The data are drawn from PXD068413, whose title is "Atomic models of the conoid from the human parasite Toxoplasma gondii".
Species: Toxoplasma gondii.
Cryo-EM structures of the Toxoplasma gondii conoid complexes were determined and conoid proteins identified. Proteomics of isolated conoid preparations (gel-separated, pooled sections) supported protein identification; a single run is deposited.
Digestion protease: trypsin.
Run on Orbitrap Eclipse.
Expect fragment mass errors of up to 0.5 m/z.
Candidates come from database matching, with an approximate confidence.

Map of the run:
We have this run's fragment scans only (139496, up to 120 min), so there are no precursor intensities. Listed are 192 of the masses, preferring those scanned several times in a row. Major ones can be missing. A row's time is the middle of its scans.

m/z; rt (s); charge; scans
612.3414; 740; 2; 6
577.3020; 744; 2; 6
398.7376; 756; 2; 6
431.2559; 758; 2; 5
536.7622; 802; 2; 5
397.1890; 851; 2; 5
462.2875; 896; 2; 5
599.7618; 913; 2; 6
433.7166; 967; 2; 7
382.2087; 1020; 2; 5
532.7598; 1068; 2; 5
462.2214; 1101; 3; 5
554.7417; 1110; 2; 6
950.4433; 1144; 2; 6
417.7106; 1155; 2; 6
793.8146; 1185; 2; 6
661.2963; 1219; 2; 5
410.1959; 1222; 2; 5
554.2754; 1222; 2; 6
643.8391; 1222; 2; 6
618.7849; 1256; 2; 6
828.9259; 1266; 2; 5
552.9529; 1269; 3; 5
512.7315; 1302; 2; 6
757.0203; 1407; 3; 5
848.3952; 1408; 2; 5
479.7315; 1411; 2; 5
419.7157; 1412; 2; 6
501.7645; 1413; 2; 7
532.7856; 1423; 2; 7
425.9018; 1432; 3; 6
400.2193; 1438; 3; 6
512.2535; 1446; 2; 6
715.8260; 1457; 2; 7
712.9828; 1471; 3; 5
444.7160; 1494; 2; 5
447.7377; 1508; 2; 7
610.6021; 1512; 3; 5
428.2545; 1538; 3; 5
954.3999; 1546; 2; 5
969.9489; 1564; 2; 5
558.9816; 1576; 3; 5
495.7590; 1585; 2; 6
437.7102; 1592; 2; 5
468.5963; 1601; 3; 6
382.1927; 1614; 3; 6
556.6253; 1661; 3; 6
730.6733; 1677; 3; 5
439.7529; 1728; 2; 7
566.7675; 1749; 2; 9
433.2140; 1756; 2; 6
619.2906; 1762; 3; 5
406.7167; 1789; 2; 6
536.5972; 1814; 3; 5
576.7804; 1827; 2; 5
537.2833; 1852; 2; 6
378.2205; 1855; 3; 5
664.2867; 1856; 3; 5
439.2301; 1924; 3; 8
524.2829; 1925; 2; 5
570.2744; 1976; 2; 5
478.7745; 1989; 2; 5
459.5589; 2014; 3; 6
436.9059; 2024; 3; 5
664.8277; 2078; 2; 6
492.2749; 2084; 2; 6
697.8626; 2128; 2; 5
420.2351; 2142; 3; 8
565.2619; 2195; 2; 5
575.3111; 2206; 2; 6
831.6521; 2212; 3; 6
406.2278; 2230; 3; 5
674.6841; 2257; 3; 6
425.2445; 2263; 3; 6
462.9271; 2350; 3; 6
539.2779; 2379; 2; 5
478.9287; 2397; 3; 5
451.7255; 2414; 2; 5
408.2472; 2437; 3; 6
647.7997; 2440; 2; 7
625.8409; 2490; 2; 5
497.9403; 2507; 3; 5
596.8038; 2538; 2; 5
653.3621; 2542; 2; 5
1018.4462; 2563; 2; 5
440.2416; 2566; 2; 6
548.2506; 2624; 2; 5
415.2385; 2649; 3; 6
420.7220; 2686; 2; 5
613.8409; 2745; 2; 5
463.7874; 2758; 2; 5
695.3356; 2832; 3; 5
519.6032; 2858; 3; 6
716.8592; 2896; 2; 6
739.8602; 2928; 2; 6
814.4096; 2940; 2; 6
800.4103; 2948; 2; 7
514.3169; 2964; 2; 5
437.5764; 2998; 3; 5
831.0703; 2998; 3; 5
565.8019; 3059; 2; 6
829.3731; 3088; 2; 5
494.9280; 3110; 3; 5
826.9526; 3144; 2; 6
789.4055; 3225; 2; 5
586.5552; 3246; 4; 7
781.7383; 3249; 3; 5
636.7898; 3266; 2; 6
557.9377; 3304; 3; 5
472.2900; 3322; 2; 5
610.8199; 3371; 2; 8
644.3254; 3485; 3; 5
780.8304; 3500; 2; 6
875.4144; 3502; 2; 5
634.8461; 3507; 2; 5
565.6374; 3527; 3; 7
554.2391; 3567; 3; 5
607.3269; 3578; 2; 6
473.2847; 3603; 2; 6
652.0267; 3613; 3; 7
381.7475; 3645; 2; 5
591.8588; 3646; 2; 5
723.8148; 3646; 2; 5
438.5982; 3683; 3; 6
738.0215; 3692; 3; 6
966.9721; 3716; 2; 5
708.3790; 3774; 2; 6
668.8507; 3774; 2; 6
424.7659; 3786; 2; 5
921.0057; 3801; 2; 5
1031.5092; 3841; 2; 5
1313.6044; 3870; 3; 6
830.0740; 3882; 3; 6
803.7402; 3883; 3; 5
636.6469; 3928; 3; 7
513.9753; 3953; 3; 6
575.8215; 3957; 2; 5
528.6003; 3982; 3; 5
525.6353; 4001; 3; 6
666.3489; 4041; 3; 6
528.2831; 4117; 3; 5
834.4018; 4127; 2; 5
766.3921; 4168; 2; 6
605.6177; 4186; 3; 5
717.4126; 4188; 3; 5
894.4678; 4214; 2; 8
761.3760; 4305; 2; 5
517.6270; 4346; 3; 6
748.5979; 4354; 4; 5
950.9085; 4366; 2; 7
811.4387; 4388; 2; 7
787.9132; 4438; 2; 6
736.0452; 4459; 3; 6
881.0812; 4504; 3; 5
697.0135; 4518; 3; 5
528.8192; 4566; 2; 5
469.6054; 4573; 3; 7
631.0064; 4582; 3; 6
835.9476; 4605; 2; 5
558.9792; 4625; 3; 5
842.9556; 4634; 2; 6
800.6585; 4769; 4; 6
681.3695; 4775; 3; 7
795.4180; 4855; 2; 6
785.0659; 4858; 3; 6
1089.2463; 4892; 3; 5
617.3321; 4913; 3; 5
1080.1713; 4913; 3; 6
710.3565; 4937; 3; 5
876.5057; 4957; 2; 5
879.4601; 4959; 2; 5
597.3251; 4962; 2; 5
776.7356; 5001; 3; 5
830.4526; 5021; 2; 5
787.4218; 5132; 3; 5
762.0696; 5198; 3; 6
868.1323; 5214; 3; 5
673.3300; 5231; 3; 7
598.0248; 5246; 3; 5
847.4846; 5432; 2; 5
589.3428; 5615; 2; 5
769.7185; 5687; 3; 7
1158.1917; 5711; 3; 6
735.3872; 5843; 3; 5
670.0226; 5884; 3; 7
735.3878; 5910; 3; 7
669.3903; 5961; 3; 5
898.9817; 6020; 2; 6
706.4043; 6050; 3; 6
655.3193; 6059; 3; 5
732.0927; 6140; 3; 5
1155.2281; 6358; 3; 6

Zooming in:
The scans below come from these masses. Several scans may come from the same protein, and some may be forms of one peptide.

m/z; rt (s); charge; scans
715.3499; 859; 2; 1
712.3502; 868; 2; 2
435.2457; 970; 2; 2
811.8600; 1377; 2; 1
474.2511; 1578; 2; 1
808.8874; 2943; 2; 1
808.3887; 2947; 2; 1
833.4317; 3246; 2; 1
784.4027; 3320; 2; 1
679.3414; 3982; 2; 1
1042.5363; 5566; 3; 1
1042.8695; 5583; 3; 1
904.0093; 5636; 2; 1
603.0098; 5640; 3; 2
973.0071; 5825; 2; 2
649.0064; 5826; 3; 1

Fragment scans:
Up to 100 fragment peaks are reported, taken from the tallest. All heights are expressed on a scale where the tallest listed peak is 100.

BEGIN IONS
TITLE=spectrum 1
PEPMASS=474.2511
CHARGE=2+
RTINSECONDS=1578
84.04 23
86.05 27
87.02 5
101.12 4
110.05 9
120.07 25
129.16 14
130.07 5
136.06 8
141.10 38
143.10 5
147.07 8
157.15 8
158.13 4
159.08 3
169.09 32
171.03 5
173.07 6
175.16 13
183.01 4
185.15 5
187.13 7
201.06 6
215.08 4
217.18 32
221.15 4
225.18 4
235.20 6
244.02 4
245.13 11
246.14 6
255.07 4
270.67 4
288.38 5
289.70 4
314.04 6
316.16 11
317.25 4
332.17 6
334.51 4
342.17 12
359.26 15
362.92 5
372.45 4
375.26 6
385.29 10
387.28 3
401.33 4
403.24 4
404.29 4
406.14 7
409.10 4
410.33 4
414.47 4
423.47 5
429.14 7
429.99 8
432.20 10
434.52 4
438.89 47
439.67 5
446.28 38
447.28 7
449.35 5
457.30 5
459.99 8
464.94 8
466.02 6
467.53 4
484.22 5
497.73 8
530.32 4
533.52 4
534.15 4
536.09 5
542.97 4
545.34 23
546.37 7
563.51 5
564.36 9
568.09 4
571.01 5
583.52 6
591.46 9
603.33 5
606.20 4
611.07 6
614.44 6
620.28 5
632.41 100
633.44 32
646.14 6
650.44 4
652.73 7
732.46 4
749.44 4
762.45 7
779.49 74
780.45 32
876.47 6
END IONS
Sequence: APFSVSPSR
Conf.: almost certain
Protein: Uncharacterized protein (TGRH88_061290, A0A7J6JWP8)
Peaks accounted for:
* 175.16 = y(1)
* 359.26 = y(3)
* 446.28 = y(4)
* 545.34 = y(5)
* 632.41 = y(6)
* 779.49 = y(7)
* 876.47 = y(8)
* 438.89 = y(8)^2
* 169.09 = b(2)
* 316.16 = b(3)
* 403.24 = b(4)
* 157.15 = y(1)-18
* 245.13 = y(2)-17
* 342.17 = y(3)-17
* 762.45 = y(7)-17
* 429.99 = y(8)-18^2
* 385.29 = b(4)-18
* 141.10 = a(2)
* 120.07 = immonium F
* 447.28 = y(4) isotope
* 546.37 = y(5) isotope
* 633.44 = y(6) isotope
* 780.45 = y(7) isotope

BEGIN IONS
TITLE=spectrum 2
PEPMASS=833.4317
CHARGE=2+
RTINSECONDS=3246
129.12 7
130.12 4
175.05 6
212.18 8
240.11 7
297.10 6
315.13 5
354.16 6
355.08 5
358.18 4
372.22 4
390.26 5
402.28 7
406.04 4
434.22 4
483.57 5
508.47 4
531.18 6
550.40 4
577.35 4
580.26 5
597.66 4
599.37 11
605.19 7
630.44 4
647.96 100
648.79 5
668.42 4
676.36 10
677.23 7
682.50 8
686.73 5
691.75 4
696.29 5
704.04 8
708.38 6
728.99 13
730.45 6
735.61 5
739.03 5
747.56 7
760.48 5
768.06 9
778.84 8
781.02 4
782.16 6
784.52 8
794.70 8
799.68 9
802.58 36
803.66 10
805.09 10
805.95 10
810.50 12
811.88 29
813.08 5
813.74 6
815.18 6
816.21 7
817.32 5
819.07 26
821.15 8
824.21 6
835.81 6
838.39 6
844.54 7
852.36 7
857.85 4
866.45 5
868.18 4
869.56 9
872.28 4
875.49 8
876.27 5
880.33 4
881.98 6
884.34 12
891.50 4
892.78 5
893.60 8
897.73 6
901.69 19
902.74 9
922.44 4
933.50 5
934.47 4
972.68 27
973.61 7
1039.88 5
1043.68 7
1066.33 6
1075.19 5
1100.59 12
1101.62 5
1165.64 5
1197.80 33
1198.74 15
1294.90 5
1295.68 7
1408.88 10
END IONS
Sequence: EQGGPPGAAVGTLEAGVR
Conf.: almost certain
Protein: Uncharacterized protein (TGRH88_061290, A0A7J6JWP8)
Peaks accounted for:
* 402.28 = y(4)
* 802.58 = y(8)
* 901.69 = y(9)
* 972.68 = y(10)
* 1043.68 = y(11)
* 1100.59 = y(12)
* 1197.80 = y(13)
* 599.37 = y(13)^2
* 1294.90 = y(14)
* 647.96 = y(14)^2
* 1408.88 = y(16)
* 372.22 = b(4)
* 784.52 = y(8)-18
* 676.36 = b(8)-18
* 893.60 = a(11)
* 803.66 = y(8) isotope
* 902.74 = y(9) isotope
* 973.61 = y(10) isotope
* 1101.62 = y(12) isotope
* 1198.74 = y(13) isotope

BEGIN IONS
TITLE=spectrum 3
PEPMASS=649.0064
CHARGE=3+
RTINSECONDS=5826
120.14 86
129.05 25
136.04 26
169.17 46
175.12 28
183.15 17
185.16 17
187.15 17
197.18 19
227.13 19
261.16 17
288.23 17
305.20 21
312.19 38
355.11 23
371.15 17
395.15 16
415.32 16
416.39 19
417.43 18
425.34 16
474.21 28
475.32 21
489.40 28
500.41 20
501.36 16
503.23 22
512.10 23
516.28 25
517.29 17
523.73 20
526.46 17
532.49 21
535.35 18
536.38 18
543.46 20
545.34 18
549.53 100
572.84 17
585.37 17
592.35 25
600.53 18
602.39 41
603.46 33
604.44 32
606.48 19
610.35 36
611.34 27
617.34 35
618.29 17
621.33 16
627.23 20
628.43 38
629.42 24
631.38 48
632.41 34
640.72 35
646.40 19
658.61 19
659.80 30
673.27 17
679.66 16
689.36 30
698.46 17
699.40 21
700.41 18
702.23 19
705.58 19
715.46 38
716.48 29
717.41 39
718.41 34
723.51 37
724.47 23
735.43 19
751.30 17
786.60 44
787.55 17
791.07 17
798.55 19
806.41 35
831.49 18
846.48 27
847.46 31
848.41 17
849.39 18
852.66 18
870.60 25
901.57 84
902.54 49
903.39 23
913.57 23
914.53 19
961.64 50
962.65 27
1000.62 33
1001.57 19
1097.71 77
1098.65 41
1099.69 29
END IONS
Sequence: EANTFTAIPVDALQDALR
Conf.: almost certain
Protein: Glycosyl hydrolases family 35 protein (TGME49_320588, S8F9X9)
Peaks accounted for:
* 175.12 = y(1)
* 288.23 = y(2)
* 474.21 = y(4)
* 602.39 = y(5)
* 715.46 = y(6)
* 786.60 = y(7)
* 901.57 = y(8)
* 1000.62 = y(9)
* 1097.71 = y(10)
* 549.53 = y(10)^2
* 735.43 = b(7)
* 585.37 = y(5)-17
* 698.46 = y(6)-17
* 183.15 = b(2)-18
* 545.34 = b(5)-18
* 646.40 = b(6)-18
* 717.41 = b(7)-18
* 831.49 = b(8)-17
* 535.35 = a(5)
* 120.14 = immonium F
* 787.55 = y(7) isotope
* 902.54 = y(8) isotope
* 1001.57 = y(9) isotope
* 1098.65 = y(10) isotope

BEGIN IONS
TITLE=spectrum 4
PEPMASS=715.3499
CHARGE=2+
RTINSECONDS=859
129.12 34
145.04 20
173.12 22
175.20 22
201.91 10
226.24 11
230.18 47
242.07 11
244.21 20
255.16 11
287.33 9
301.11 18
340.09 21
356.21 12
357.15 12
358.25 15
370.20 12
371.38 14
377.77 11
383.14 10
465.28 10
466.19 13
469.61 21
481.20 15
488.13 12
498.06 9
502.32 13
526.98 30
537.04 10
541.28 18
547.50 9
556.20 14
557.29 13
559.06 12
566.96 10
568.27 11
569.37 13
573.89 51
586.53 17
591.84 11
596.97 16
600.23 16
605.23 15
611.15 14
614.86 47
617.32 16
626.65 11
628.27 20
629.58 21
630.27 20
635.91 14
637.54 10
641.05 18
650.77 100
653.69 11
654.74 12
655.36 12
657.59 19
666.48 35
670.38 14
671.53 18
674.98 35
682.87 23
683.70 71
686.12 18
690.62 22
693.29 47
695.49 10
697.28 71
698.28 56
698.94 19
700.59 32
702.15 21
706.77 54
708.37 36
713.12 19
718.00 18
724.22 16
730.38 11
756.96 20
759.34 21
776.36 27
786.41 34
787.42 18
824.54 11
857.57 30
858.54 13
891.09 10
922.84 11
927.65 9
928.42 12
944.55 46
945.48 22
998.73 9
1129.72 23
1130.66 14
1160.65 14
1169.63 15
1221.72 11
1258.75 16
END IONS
Sequence: TAGAGQSAGVQEEPK
Conf.: almost certain
Protein: Uncharacterized protein (TGRH88_061290, A0A7J6JWP8)
Peaks accounted for:
* 244.21 = y(2)
* 502.32 = y(4)
* 630.27 = y(5)
* 786.41 = y(7)
* 857.57 = y(8)
* 944.55 = y(9)
* 537.04 = y(10)^2
* 1129.72 = y(11)
* 629.58 = y(13)^2
* 173.12 = b(2)
* 230.18 = b(3)
* 301.11 = b(4)
* 358.25 = b(5)
* 928.42 = b(11)
* 129.12 = y(1)-18
* 226.24 = y(2)-18
* 356.21 = y(3)-17
* 706.77 = parent-18^2
* 787.42 = y(7) isotope
* 858.54 = y(8) isotope
* 945.48 = y(9) isotope
* 1130.66 = y(11) isotope

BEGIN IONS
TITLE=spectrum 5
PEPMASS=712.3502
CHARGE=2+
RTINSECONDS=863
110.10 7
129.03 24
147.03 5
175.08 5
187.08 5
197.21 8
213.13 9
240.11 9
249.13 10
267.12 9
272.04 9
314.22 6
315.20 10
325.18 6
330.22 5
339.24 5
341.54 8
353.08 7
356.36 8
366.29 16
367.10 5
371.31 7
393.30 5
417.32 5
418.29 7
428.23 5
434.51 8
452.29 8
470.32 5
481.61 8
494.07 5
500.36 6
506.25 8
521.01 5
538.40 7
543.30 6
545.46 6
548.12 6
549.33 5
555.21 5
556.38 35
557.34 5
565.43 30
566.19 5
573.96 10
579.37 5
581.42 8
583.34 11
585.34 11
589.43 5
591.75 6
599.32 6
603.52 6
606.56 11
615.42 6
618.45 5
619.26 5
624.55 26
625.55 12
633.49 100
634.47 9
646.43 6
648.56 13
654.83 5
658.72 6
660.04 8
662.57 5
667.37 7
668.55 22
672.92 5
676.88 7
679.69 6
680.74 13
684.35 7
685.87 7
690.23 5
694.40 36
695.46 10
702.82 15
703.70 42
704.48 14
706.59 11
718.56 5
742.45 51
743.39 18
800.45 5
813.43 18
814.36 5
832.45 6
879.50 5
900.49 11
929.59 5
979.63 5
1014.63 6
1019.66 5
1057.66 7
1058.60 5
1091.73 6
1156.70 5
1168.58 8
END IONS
Sequence: ASPGPNSAPASQSPR
Conf.: almost certain
Protein: Uncharacterized protein (TGRH88_061290, A0A7J6JWP8)
Peaks accounted for:
* 175.08 = y(1)
* 272.04 = y(2)
* 742.45 = y(7)
* 813.43 = y(8)
* 900.49 = y(9)
* 1014.63 = y(10)
* 556.38 = y(11)^2
* 1168.58 = y(12)
* 633.49 = y(13)^2
* 470.32 = y(4)-17
* 624.55 = y(13)-18^2
* 506.25 = b(6)-18
* 832.45 = b(10)-18
* 583.34 = a(7)
* 703.70 = parent-18^2
* 743.39 = y(7) isotope
* 814.36 = y(8) isotope

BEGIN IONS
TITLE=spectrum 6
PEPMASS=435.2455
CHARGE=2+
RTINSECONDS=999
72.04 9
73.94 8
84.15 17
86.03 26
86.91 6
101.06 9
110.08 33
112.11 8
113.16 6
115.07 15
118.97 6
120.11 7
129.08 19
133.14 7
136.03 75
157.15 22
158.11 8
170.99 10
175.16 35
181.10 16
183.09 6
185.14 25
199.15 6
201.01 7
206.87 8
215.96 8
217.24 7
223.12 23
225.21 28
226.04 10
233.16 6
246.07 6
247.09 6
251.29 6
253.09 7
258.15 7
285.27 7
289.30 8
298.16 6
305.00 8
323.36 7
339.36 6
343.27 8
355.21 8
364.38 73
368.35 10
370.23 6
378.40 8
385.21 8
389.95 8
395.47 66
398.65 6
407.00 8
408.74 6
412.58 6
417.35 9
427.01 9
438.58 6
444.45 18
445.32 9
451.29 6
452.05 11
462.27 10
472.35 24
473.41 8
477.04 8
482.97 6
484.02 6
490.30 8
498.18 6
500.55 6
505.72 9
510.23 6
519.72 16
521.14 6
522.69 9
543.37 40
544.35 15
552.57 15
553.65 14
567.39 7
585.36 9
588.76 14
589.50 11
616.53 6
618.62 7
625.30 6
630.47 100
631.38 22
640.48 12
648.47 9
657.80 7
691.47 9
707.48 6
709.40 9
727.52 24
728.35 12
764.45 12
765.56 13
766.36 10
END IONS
Sequence: AAPSASPLR
Conf.: highly likely
Protein: Uncharacterized protein (TGRH88_061290, A0A7J6JWP8)
Peaks accounted for:
* 175.16 = y(1)
* 385.21 = y(3)
* 472.35 = y(4)
* 543.37 = y(5)
* 630.47 = y(6)
* 727.52 = y(7)
* 364.38 = y(7)^2
* 157.15 = y(1)-18
* 115.07 = a(2)
* 370.23 = a(5)
* 86.03 = immonium L/I
* 473.41 = y(4) isotope
* 544.35 = y(5) isotope
* 631.38 = y(6) isotope
* 728.35 = y(7) isotope

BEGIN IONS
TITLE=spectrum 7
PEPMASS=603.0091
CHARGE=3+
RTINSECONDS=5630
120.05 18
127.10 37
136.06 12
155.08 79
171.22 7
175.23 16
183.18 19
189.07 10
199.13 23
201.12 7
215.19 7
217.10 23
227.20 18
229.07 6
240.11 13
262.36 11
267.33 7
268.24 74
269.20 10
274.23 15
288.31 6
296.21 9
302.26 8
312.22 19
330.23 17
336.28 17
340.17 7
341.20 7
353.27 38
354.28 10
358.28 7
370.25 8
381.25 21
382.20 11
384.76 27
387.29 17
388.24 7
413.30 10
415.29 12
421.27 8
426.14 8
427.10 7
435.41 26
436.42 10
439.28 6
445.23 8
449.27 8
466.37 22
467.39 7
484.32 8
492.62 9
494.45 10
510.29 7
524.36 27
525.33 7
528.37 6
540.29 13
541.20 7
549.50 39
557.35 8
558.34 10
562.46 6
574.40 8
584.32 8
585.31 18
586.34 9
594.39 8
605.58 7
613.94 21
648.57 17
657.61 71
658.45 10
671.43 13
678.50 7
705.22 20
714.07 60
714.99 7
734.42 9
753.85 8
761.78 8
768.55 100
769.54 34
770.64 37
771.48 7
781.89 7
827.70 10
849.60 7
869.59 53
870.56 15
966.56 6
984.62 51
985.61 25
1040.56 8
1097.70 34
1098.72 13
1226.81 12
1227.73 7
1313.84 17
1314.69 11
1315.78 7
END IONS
Sequence: GPLLLSELDTPFHLVR
Conf.: almost certain
Protein: Uncharacterized protein (TGRH88_061290, A0A7J6JWP8)
Peaks accounted for:
* 175.23 = y(1)
* 274.23 = y(2)
* 387.29 = y(3)
* 524.36 = y(4)
* 671.43 = y(5)
* 336.28 = y(5)^2
* 768.55 = y(6)
* 384.76 = y(6)^2
* 869.59 = y(7)
* 435.41 = y(7)^2
* 984.62 = y(8)
* 1097.70 = y(9)
* 549.50 = y(9)^2
* 1226.81 = y(10)
* 613.94 = y(10)^2
* 1313.84 = y(11)
* 657.61 = y(11)^2
* 714.07 = y(12)^2
* 770.64 = y(13)^2
* 584.32 = y(15)^3
* 155.08 = b(2)
* 268.24 = b(3)
* 381.25 = b(4)
* 494.45 = b(5)
* 370.25 = y(3)-17
* 966.56 = y(8)-18
* 648.57 = y(11)-18^2
* 127.10 = a(2)
* 466.37 = a(5)
* 120.05 = immonium F
* 525.33 = y(4) isotope
* 769.54 = y(6) isotope
* 870.56 = y(7) isotope
* 985.61 = y(8) isotope
* 1098.72 = y(9) isotope
* 1227.73 = y(10) isotope
* 1314.69 = y(11) isotope

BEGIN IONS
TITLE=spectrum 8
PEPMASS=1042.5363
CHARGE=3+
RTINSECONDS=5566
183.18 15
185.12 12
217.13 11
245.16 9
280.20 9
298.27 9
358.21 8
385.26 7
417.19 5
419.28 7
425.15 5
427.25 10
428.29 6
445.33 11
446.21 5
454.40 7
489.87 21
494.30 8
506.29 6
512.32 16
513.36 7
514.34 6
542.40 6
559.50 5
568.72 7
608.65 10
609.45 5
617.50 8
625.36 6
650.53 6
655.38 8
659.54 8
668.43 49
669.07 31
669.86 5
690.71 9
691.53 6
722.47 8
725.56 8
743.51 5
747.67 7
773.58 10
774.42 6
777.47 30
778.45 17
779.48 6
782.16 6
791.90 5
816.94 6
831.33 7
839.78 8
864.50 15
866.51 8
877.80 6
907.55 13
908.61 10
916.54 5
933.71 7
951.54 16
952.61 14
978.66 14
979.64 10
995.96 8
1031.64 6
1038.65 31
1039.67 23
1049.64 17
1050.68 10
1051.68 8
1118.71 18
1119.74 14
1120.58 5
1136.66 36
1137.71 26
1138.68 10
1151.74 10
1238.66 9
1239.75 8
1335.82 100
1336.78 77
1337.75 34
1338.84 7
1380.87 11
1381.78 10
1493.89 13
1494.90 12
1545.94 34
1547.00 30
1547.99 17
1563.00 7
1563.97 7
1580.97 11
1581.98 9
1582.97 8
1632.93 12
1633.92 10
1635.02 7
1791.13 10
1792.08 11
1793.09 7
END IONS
Sequence: HSSLSPLGQAASPFLSPIPSLSSSPSSSPFR
Conf.: almost certain
Protein: Uncharacterized protein (TGRH88_061290, A0A7J6JWP8)
Peaks accounted for:
* 419.28 = y(3)
* 506.29 = y(4)
* 777.47 = y(7)
* 864.50 = y(8)
* 951.54 = y(9)
* 1038.65 = y(10)
* 1151.74 = y(11)
* 1238.66 = y(12)
* 1335.82 = y(13)
* 668.43 = y(13)^2
* 1545.94 = y(15)
* 773.58 = y(15)^2
* 1632.93 = y(16)
* 816.94 = y(16)^2
* 995.96 = y(19)^2
* 512.32 = b(5)
* 722.47 = b(7)
* 907.55 = b(9)
* 454.40 = b(9)^2
* 978.66 = b(10)
* 489.87 = b(10)^2
* 1049.64 = b(11)
* 1136.66 = b(12)
* 617.50 = b(13)^2
* 1380.87 = b(14)
* 1493.89 = b(15)
* 747.67 = b(15)^2
* 1580.97 = b(16)
* 839.78 = b(17)^2
* 1791.13 = b(18)
* 494.30 = b(5)-18
* 1031.64 = b(11)-18
* 1118.71 = b(12)-18
* 782.16 = b(16)-18^2
* 513.36 = b(5) isotope
* 778.45 = y(7) isotope
* 979.64 = b(10) isotope
* 1039.67 = y(10) isotope
* 1050.68 = b(11) isotope
* 1119.74 = b(12)-18 isotope
* 1137.71 = b(12) isotope
* 1239.75 = y(12) isotope
* 1336.78 = y(13) isotope
* 1381.78 = b(14) isotope
* 1547.00 = y(15) isotope
* 1581.98 = b(16) isotope
* 1633.92 = y(16) isotope
* 1792.08 = b(18) isotope

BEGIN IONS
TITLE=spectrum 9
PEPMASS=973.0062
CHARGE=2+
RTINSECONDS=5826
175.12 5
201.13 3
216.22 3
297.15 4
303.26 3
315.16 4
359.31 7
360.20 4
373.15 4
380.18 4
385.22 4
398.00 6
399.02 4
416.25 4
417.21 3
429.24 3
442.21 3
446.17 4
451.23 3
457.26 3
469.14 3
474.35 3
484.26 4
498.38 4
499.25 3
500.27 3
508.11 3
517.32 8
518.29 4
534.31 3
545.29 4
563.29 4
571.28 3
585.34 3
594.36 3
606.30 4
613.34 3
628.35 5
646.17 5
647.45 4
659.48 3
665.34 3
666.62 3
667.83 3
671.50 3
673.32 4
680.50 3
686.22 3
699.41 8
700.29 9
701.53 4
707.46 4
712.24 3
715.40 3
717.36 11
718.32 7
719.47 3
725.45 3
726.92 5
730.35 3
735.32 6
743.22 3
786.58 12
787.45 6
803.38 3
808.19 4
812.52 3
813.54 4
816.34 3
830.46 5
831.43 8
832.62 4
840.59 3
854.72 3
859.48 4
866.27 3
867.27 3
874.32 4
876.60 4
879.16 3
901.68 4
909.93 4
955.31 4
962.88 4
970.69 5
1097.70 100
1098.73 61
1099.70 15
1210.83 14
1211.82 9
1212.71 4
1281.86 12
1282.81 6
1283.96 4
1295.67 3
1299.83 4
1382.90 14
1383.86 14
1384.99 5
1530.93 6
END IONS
The same neutral mass as scan 3, in a different charge state and at about the same time. The peaks in common include that scan's y(4), y(7), y(8) and y(10).
Sequence: EANTFTAIPVDALQDALR
Conf.: almost certain
Protein: Glycosyl hydrolases family 35 protein (TGME49_320588, S8F9X9)
Peaks accounted for:
* 359.31 = y(3)
* 474.35 = y(4)
* 786.58 = y(7)
* 901.68 = y(8)
* 1097.70 = y(10)
* 1210.83 = y(11)
* 1281.86 = y(12)
* 1382.90 = y(13)
* 201.13 = b(2)
* 315.16 = b(3)
* 416.25 = b(4)
* 563.29 = b(5)
* 297.15 = b(3)-18
* 545.29 = b(5)-18
* 647.45 = b(6)-17
* 717.36 = b(7)-18
* 830.46 = b(8)-18
* 831.43 = b(8)-17
* 707.46 = a(7)
* 787.45 = y(7) isotope
* 832.62 = b(8)-17 isotope
* 1098.73 = y(10) isotope
* 1211.82 = y(11) isotope
* 1282.81 = y(12) isotope
* 1383.86 = y(13) isotope

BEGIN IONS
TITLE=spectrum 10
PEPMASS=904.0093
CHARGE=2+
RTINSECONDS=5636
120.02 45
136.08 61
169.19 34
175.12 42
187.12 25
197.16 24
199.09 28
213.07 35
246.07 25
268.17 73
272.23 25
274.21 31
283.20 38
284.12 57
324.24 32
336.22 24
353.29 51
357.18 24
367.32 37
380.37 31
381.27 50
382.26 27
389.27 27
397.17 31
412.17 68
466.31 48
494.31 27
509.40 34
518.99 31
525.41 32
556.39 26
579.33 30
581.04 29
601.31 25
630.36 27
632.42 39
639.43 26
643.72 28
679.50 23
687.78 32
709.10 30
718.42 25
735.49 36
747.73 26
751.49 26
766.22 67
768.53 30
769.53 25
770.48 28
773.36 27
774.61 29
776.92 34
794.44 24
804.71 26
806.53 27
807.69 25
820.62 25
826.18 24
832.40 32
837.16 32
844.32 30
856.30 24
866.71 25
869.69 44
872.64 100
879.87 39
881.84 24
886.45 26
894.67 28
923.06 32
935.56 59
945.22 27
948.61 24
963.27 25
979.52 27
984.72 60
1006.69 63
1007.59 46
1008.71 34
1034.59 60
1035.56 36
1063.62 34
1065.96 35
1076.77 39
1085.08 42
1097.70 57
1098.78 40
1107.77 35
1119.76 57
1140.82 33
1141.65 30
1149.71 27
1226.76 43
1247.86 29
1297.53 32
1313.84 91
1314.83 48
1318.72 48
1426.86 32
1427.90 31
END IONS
The same neutral mass as scan 7, in a different charge state and at about the same time. Recurring here: that scan's y(2), y(6), y(7), y(8), y(9), y(10), y(11) and y(13)^2.
Sequence: GPLLLSELDTPFHLVR
Conf.: almost certain
Protein: Uncharacterized protein (TGRH88_061290, A0A7J6JWP8)
Peaks accounted for:
* 175.12 = y(1)
* 274.21 = y(2)
* 768.53 = y(6)
* 869.69 = y(7)
* 984.72 = y(8)
* 1097.70 = y(9)
* 1226.76 = y(10)
* 1313.84 = y(11)
* 1426.86 = y(12)
* 770.48 = y(13)^2
* 268.17 = b(3)
* 381.27 = b(4)
* 494.31 = b(5)
* 751.49 = y(6)-17
* 866.71 = y(15)-18^2
* 120.02 = immonium F
* 1098.78 = y(9) isotope
* 1314.83 = y(11) isotope
* 1427.90 = y(12) isotope

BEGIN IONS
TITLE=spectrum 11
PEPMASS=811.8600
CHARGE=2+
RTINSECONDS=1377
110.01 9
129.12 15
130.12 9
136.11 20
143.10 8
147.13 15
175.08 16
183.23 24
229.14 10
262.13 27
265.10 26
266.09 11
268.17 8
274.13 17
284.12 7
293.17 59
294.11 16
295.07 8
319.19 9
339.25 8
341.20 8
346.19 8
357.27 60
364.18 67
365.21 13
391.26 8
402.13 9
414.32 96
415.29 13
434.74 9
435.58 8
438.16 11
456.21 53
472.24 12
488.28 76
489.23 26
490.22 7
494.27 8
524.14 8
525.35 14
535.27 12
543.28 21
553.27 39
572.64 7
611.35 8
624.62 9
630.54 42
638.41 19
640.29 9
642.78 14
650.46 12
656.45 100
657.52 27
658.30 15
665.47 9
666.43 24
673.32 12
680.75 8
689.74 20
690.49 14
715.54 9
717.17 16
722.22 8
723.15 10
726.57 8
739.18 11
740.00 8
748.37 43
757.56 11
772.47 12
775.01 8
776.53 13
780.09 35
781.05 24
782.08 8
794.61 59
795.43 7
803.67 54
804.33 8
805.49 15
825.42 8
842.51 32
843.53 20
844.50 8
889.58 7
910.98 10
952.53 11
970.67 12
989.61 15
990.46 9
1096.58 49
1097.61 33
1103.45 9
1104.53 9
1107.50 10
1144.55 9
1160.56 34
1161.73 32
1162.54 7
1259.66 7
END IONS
Sequence: YEAVGNM[Oxidation]GEPAPESR
Conf.: almost certain
Protein: Uncharacterized protein (TGRH88_061290, A0A7J6JWP8)
Peaks accounted for:
* 175.08 = y(1)
* 262.13 = y(2)
* 391.26 = y(3)
* 488.28 = y(4)
* 656.45 = y(6)
* 842.51 = y(8)
* 989.61 = y(9)
* 1103.45 = y(10)
* 1160.56 = y(11)
* 1259.66 = y(12)
* 630.54 = y(12)^2
* 293.17 = b(2)
* 364.18 = b(3)
* 638.41 = y(6)-18
* 825.42 = y(8)-17
* 346.19 = b(3)-18
* 265.10 = a(2)
* 1107.50 = a(11)
* 365.21 = b(3) isotope
* 489.23 = y(4) isotope
* 657.52 = y(6) isotope
* 843.53 = y(8) isotope
* 990.46 = y(9) isotope

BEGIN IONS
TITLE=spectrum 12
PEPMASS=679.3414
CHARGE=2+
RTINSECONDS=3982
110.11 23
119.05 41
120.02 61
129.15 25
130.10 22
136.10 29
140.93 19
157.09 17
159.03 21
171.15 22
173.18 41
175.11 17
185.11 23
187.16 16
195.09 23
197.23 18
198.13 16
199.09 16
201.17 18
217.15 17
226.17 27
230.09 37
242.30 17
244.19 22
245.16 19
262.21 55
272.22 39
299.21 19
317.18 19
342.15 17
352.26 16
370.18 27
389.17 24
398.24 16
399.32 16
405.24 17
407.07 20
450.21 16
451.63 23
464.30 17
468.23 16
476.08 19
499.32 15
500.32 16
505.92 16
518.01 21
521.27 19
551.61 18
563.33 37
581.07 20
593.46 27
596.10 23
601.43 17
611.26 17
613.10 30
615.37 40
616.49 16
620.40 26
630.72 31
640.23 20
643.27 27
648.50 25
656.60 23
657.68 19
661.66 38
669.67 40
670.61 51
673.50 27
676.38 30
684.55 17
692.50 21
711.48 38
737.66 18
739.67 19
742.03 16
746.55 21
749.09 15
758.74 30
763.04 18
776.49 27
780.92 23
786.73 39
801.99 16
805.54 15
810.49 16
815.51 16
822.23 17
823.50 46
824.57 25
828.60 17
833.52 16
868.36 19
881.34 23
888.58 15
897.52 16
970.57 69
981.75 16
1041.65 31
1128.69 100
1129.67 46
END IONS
Sequence: TQSAFFLSVDSR
Conf.: almost certain
Protein: Uncharacterized protein (TGRH88_061290, A0A7J6JWP8)
Peaks accounted for:
* 175.11 = y(1)
* 262.21 = y(2)
* 563.33 = y(5)
* 676.38 = y(6)
* 823.50 = y(7)
* 970.57 = y(8)
* 1041.65 = y(9)
* 1128.69 = y(10)
* 230.09 = b(2)
* 317.18 = b(3)
* 244.19 = y(2)-18
* 299.21 = b(3)-18
* 370.18 = b(4)-18
* 670.61 = parent-18^2
* 120.02 = immonium F
* 824.57 = y(7) isotope
* 1129.67 = y(10) isotope

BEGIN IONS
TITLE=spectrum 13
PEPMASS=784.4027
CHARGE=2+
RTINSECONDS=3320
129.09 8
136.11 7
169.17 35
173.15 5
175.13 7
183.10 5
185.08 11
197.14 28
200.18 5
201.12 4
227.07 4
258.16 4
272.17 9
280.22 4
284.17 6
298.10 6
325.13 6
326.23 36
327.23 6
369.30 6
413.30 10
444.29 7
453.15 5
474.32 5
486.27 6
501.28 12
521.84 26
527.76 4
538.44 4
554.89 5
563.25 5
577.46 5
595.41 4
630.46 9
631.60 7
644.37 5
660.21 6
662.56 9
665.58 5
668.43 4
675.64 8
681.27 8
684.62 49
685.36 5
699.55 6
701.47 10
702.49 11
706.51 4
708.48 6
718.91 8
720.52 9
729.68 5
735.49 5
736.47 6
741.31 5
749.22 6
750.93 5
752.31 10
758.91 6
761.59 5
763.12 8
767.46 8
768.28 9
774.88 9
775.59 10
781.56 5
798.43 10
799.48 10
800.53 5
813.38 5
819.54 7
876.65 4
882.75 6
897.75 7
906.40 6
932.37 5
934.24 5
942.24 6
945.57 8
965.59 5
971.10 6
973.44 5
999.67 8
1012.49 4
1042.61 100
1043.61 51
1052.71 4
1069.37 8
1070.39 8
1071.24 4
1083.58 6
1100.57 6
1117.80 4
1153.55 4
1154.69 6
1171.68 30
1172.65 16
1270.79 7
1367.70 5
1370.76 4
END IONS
Sequence: LSPVEPEDAEGGLVR
Conf.: almost certain
Protein: Glycosyl hydrolases family 35 protein (TGME49_320588, S8F9X9)
Peaks accounted for:
* 175.13 = y(1)
* 444.29 = y(4)
* 501.28 = y(5)
* 630.46 = y(6)
* 701.47 = y(7)
* 945.57 = y(9)
* 1042.61 = y(10)
* 521.84 = y(10)^2
* 1171.68 = y(11)
* 1270.79 = y(12)
* 1367.70 = y(13)
* 684.62 = y(13)^2
* 752.31 = b(7)
* 798.43 = y(8)-18
* 799.48 = y(8)-17
* 1154.69 = y(11)-17
* 183.10 = b(2)-18
* 280.22 = b(3)-18
* 173.15 = a(2)
* 595.41 = a(6)
* 775.59 = parent-18^2
* 800.53 = y(8)-17 isotope
* 1043.61 = y(10) isotope
* 1172.65 = y(11) isotope

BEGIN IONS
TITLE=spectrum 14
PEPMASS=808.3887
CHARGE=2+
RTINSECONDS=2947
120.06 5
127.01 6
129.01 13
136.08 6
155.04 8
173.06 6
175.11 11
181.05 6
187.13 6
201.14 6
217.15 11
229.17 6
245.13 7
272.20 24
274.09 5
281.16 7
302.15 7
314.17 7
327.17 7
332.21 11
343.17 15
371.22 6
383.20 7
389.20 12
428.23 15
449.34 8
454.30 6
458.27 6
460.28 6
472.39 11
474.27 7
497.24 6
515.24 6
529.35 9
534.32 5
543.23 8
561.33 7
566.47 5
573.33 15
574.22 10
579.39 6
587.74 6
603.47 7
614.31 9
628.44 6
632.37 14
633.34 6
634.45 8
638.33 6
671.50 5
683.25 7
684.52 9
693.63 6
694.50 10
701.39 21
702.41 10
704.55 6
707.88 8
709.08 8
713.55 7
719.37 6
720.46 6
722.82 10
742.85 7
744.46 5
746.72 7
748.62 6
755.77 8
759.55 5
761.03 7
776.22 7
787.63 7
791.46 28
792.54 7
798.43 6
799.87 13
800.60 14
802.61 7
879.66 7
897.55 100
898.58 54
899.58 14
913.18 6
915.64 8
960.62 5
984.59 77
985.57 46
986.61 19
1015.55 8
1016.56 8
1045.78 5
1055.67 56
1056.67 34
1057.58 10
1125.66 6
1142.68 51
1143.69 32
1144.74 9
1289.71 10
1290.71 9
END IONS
Sequence: GDGPFSASPVQTEAPR
Conf.: almost certain
Protein: Uncharacterized protein (TGRH88_061290, A0A7J6JWP8)
Peaks accounted for:
* 175.11 = y(1)
* 272.20 = y(2)
* 343.17 = y(3)
* 472.39 = y(4)
* 573.33 = y(5)
* 701.39 = y(6)
* 800.60 = y(7)
* 897.55 = y(8)
* 449.34 = y(8)^2
* 984.59 = y(9)
* 1055.67 = y(10)
* 1142.68 = y(11)
* 1289.71 = y(12)
* 173.06 = b(2)
* 327.17 = b(4)
* 474.27 = b(5)
* 561.33 = b(6)
* 632.37 = b(7)
* 719.37 = b(8)
* 454.30 = y(4)-18
* 1125.66 = y(11)-17
* 155.04 = b(2)-18
* 543.23 = b(6)-18
* 614.31 = b(7)-18
* 798.43 = b(9)-18
* 1015.55 = a(11)
* 120.06 = immonium F
* 633.34 = b(7) isotope
* 702.41 = y(6) isotope
* 898.58 = y(8) isotope
* 985.57 = y(9) isotope
* 1056.67 = y(10) isotope
* 1143.69 = y(11) isotope
* 1290.71 = y(12) isotope

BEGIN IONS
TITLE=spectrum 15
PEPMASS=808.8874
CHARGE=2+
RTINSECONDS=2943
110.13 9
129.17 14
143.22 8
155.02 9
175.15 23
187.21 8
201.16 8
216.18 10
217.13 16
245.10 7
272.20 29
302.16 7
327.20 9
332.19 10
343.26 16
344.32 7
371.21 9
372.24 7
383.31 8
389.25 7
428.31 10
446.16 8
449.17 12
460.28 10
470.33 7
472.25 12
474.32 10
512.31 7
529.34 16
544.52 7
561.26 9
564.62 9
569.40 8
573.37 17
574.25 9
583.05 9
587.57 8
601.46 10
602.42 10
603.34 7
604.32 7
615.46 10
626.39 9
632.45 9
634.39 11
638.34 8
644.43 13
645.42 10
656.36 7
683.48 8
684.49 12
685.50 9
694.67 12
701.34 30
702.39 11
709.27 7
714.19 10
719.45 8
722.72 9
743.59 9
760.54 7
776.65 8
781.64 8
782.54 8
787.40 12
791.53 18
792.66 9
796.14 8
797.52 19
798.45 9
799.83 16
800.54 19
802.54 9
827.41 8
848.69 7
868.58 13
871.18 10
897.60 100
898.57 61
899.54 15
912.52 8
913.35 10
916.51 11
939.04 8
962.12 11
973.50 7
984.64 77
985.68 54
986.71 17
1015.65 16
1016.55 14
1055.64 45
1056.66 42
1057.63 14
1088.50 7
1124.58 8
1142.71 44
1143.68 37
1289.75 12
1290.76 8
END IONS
Sequence: GDGPFSASPVQTEAPR via the M+1 peak
Conf.: almost certain
Protein: Uncharacterized protein (TGRH88_061290, A0A7J6JWP8)
Peaks accounted for:
* 175.15 = y(1)
* 272.20 = y(2)
* 343.26 = y(3)
* 472.25 = y(4)
* 573.37 = y(5)
* 800.54 = y(7)
* 897.60 = y(8)
* 984.64 = y(9)
* 1055.64 = y(10)
* 1142.71 = y(11)
* 1289.75 = y(12)
* 327.20 = b(4)
* 474.32 = b(5)
* 561.26 = b(6)
* 632.45 = b(7)
* 719.45 = b(8)
* 1124.58 = y(11)-18
* 155.02 = b(2)-18
* 446.16 = a(5)
* 604.32 = a(7)
* 701.34 = y(6) or b(8)-18
* 898.57 = y(8) isotope
* 985.68 = y(9) isotope
* 1143.68 = y(11) isotope
* 1290.76 = y(12) isotope

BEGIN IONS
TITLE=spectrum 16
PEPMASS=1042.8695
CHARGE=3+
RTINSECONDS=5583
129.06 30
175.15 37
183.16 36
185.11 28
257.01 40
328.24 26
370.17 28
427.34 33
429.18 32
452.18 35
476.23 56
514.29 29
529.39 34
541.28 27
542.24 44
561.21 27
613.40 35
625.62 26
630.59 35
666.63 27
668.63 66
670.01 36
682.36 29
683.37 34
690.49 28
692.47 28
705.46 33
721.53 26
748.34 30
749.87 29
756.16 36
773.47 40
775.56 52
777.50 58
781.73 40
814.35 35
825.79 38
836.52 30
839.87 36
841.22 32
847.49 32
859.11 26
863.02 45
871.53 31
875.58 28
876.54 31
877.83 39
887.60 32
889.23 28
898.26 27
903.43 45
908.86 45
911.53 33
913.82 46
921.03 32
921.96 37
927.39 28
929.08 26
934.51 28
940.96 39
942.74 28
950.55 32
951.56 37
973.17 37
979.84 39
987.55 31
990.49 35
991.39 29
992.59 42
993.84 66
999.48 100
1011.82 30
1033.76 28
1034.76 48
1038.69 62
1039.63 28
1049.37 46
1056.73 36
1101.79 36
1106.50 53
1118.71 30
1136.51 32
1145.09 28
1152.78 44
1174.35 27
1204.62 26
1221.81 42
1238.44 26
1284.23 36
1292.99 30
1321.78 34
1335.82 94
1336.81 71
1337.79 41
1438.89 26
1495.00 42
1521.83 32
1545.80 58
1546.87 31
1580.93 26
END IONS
Sequence: HSSLSPLGQAASPFLSPIPSLSSSPSSSPFR via the M+1 peak
Conf.: almost certain
Protein: Uncharacterized protein (TGRH88_061290, A0A7J6JWP8)
Peaks accounted for:
* 175.15 = y(1)
* 777.50 = y(7)
* 951.56 = y(9)
* 1038.69 = y(10)
* 1238.44 = y(12)
* 1335.82 = y(13)
* 1545.80 = y(15)
* 773.47 = y(15)^2
* 1174.35 = y(23)^2
* 1495.00 = y(30)^2
* 257.01 = b(5)^2
* 1136.51 = b(12)
* 1580.93 = b(16)
* 839.87 = b(17)^2
* 934.51 = y(9)-17
* 1039.63 = y(10) isotope
* 1336.81 = y(13) isotope
* 1546.87 = y(15) isotope

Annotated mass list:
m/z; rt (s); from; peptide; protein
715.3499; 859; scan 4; TAGAGQSAGVQEEPK; Uncharacterized protein (A0A7J6JWP8)
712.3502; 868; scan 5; ASPGPNSAPASQSPR; Uncharacterized protein (A0A7J6JWP8)
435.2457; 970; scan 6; AAPSASPLR; Uncharacterized protein (A0A7J6JWP8)
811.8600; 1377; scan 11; YEAVGNM[Oxidation]GEPAPESR; Uncharacterized protein (A0A7J6JWP8)
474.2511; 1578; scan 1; APFSVSPSR; Uncharacterized protein (A0A7J6JWP8)
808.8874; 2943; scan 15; GDGPFSASPVQTEAPR via the M+1 peak; Uncharacterized protein (A0A7J6JWP8)
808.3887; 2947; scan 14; GDGPFSASPVQTEAPR; Uncharacterized protein (A0A7J6JWP8)
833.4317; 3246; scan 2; EQGGPPGAAVGTLEAGVR; Uncharacterized protein (A0A7J6JWP8)
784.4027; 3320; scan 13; LSPVEPEDAEGGLVR; Glycosyl hydrolases family 35 protein (S8F9X9)
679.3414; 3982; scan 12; TQSAFFLSVDSR; Uncharacterized protein (A0A7J6JWP8)
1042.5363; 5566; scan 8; HSSLSPLGQAASPFLSPIPSLSSSPSSSPFR; Uncharacterized protein (A0A7J6JWP8)
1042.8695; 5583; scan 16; HSSLSPLGQAASPFLSPIPSLSSSPSSSPFR via the M+1 peak; Uncharacterized protein (A0A7J6JWP8)
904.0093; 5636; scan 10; GPLLLSELDTPFHLVR; Uncharacterized protein (A0A7J6JWP8)
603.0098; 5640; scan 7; GPLLLSELDTPFHLVR; Uncharacterized protein (A0A7J6JWP8)
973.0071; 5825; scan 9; EANTFTAIPVDALQDALR; Glycosyl hydrolases family 35 protein (S8F9X9)
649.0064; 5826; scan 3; EANTFTAIPVDALQDALR; Glycosyl hydrolases family 35 protein (S8F9X9)

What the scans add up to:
- Scans 1, 2, 4, 5, 6, 7, 8, 10, 11, 12, 14, 15 and 16: 10 peptides of Uncharacterized protein (TGRH88_061290, A0A7J6JWP8). These scans cover residues 4-18, 37-67, 82-96, 222-239, 250-265, 324-341, 452-467, 713-727 and 822-833 of its 2660 residues.
- Scans 3, 9 and 13: 2 peptides of Glycosyl hydrolases family 35 protein (TGME49_320588, S8F9X9). These scans cover residues 181-195 and 1130-1147 of its 1876 residues.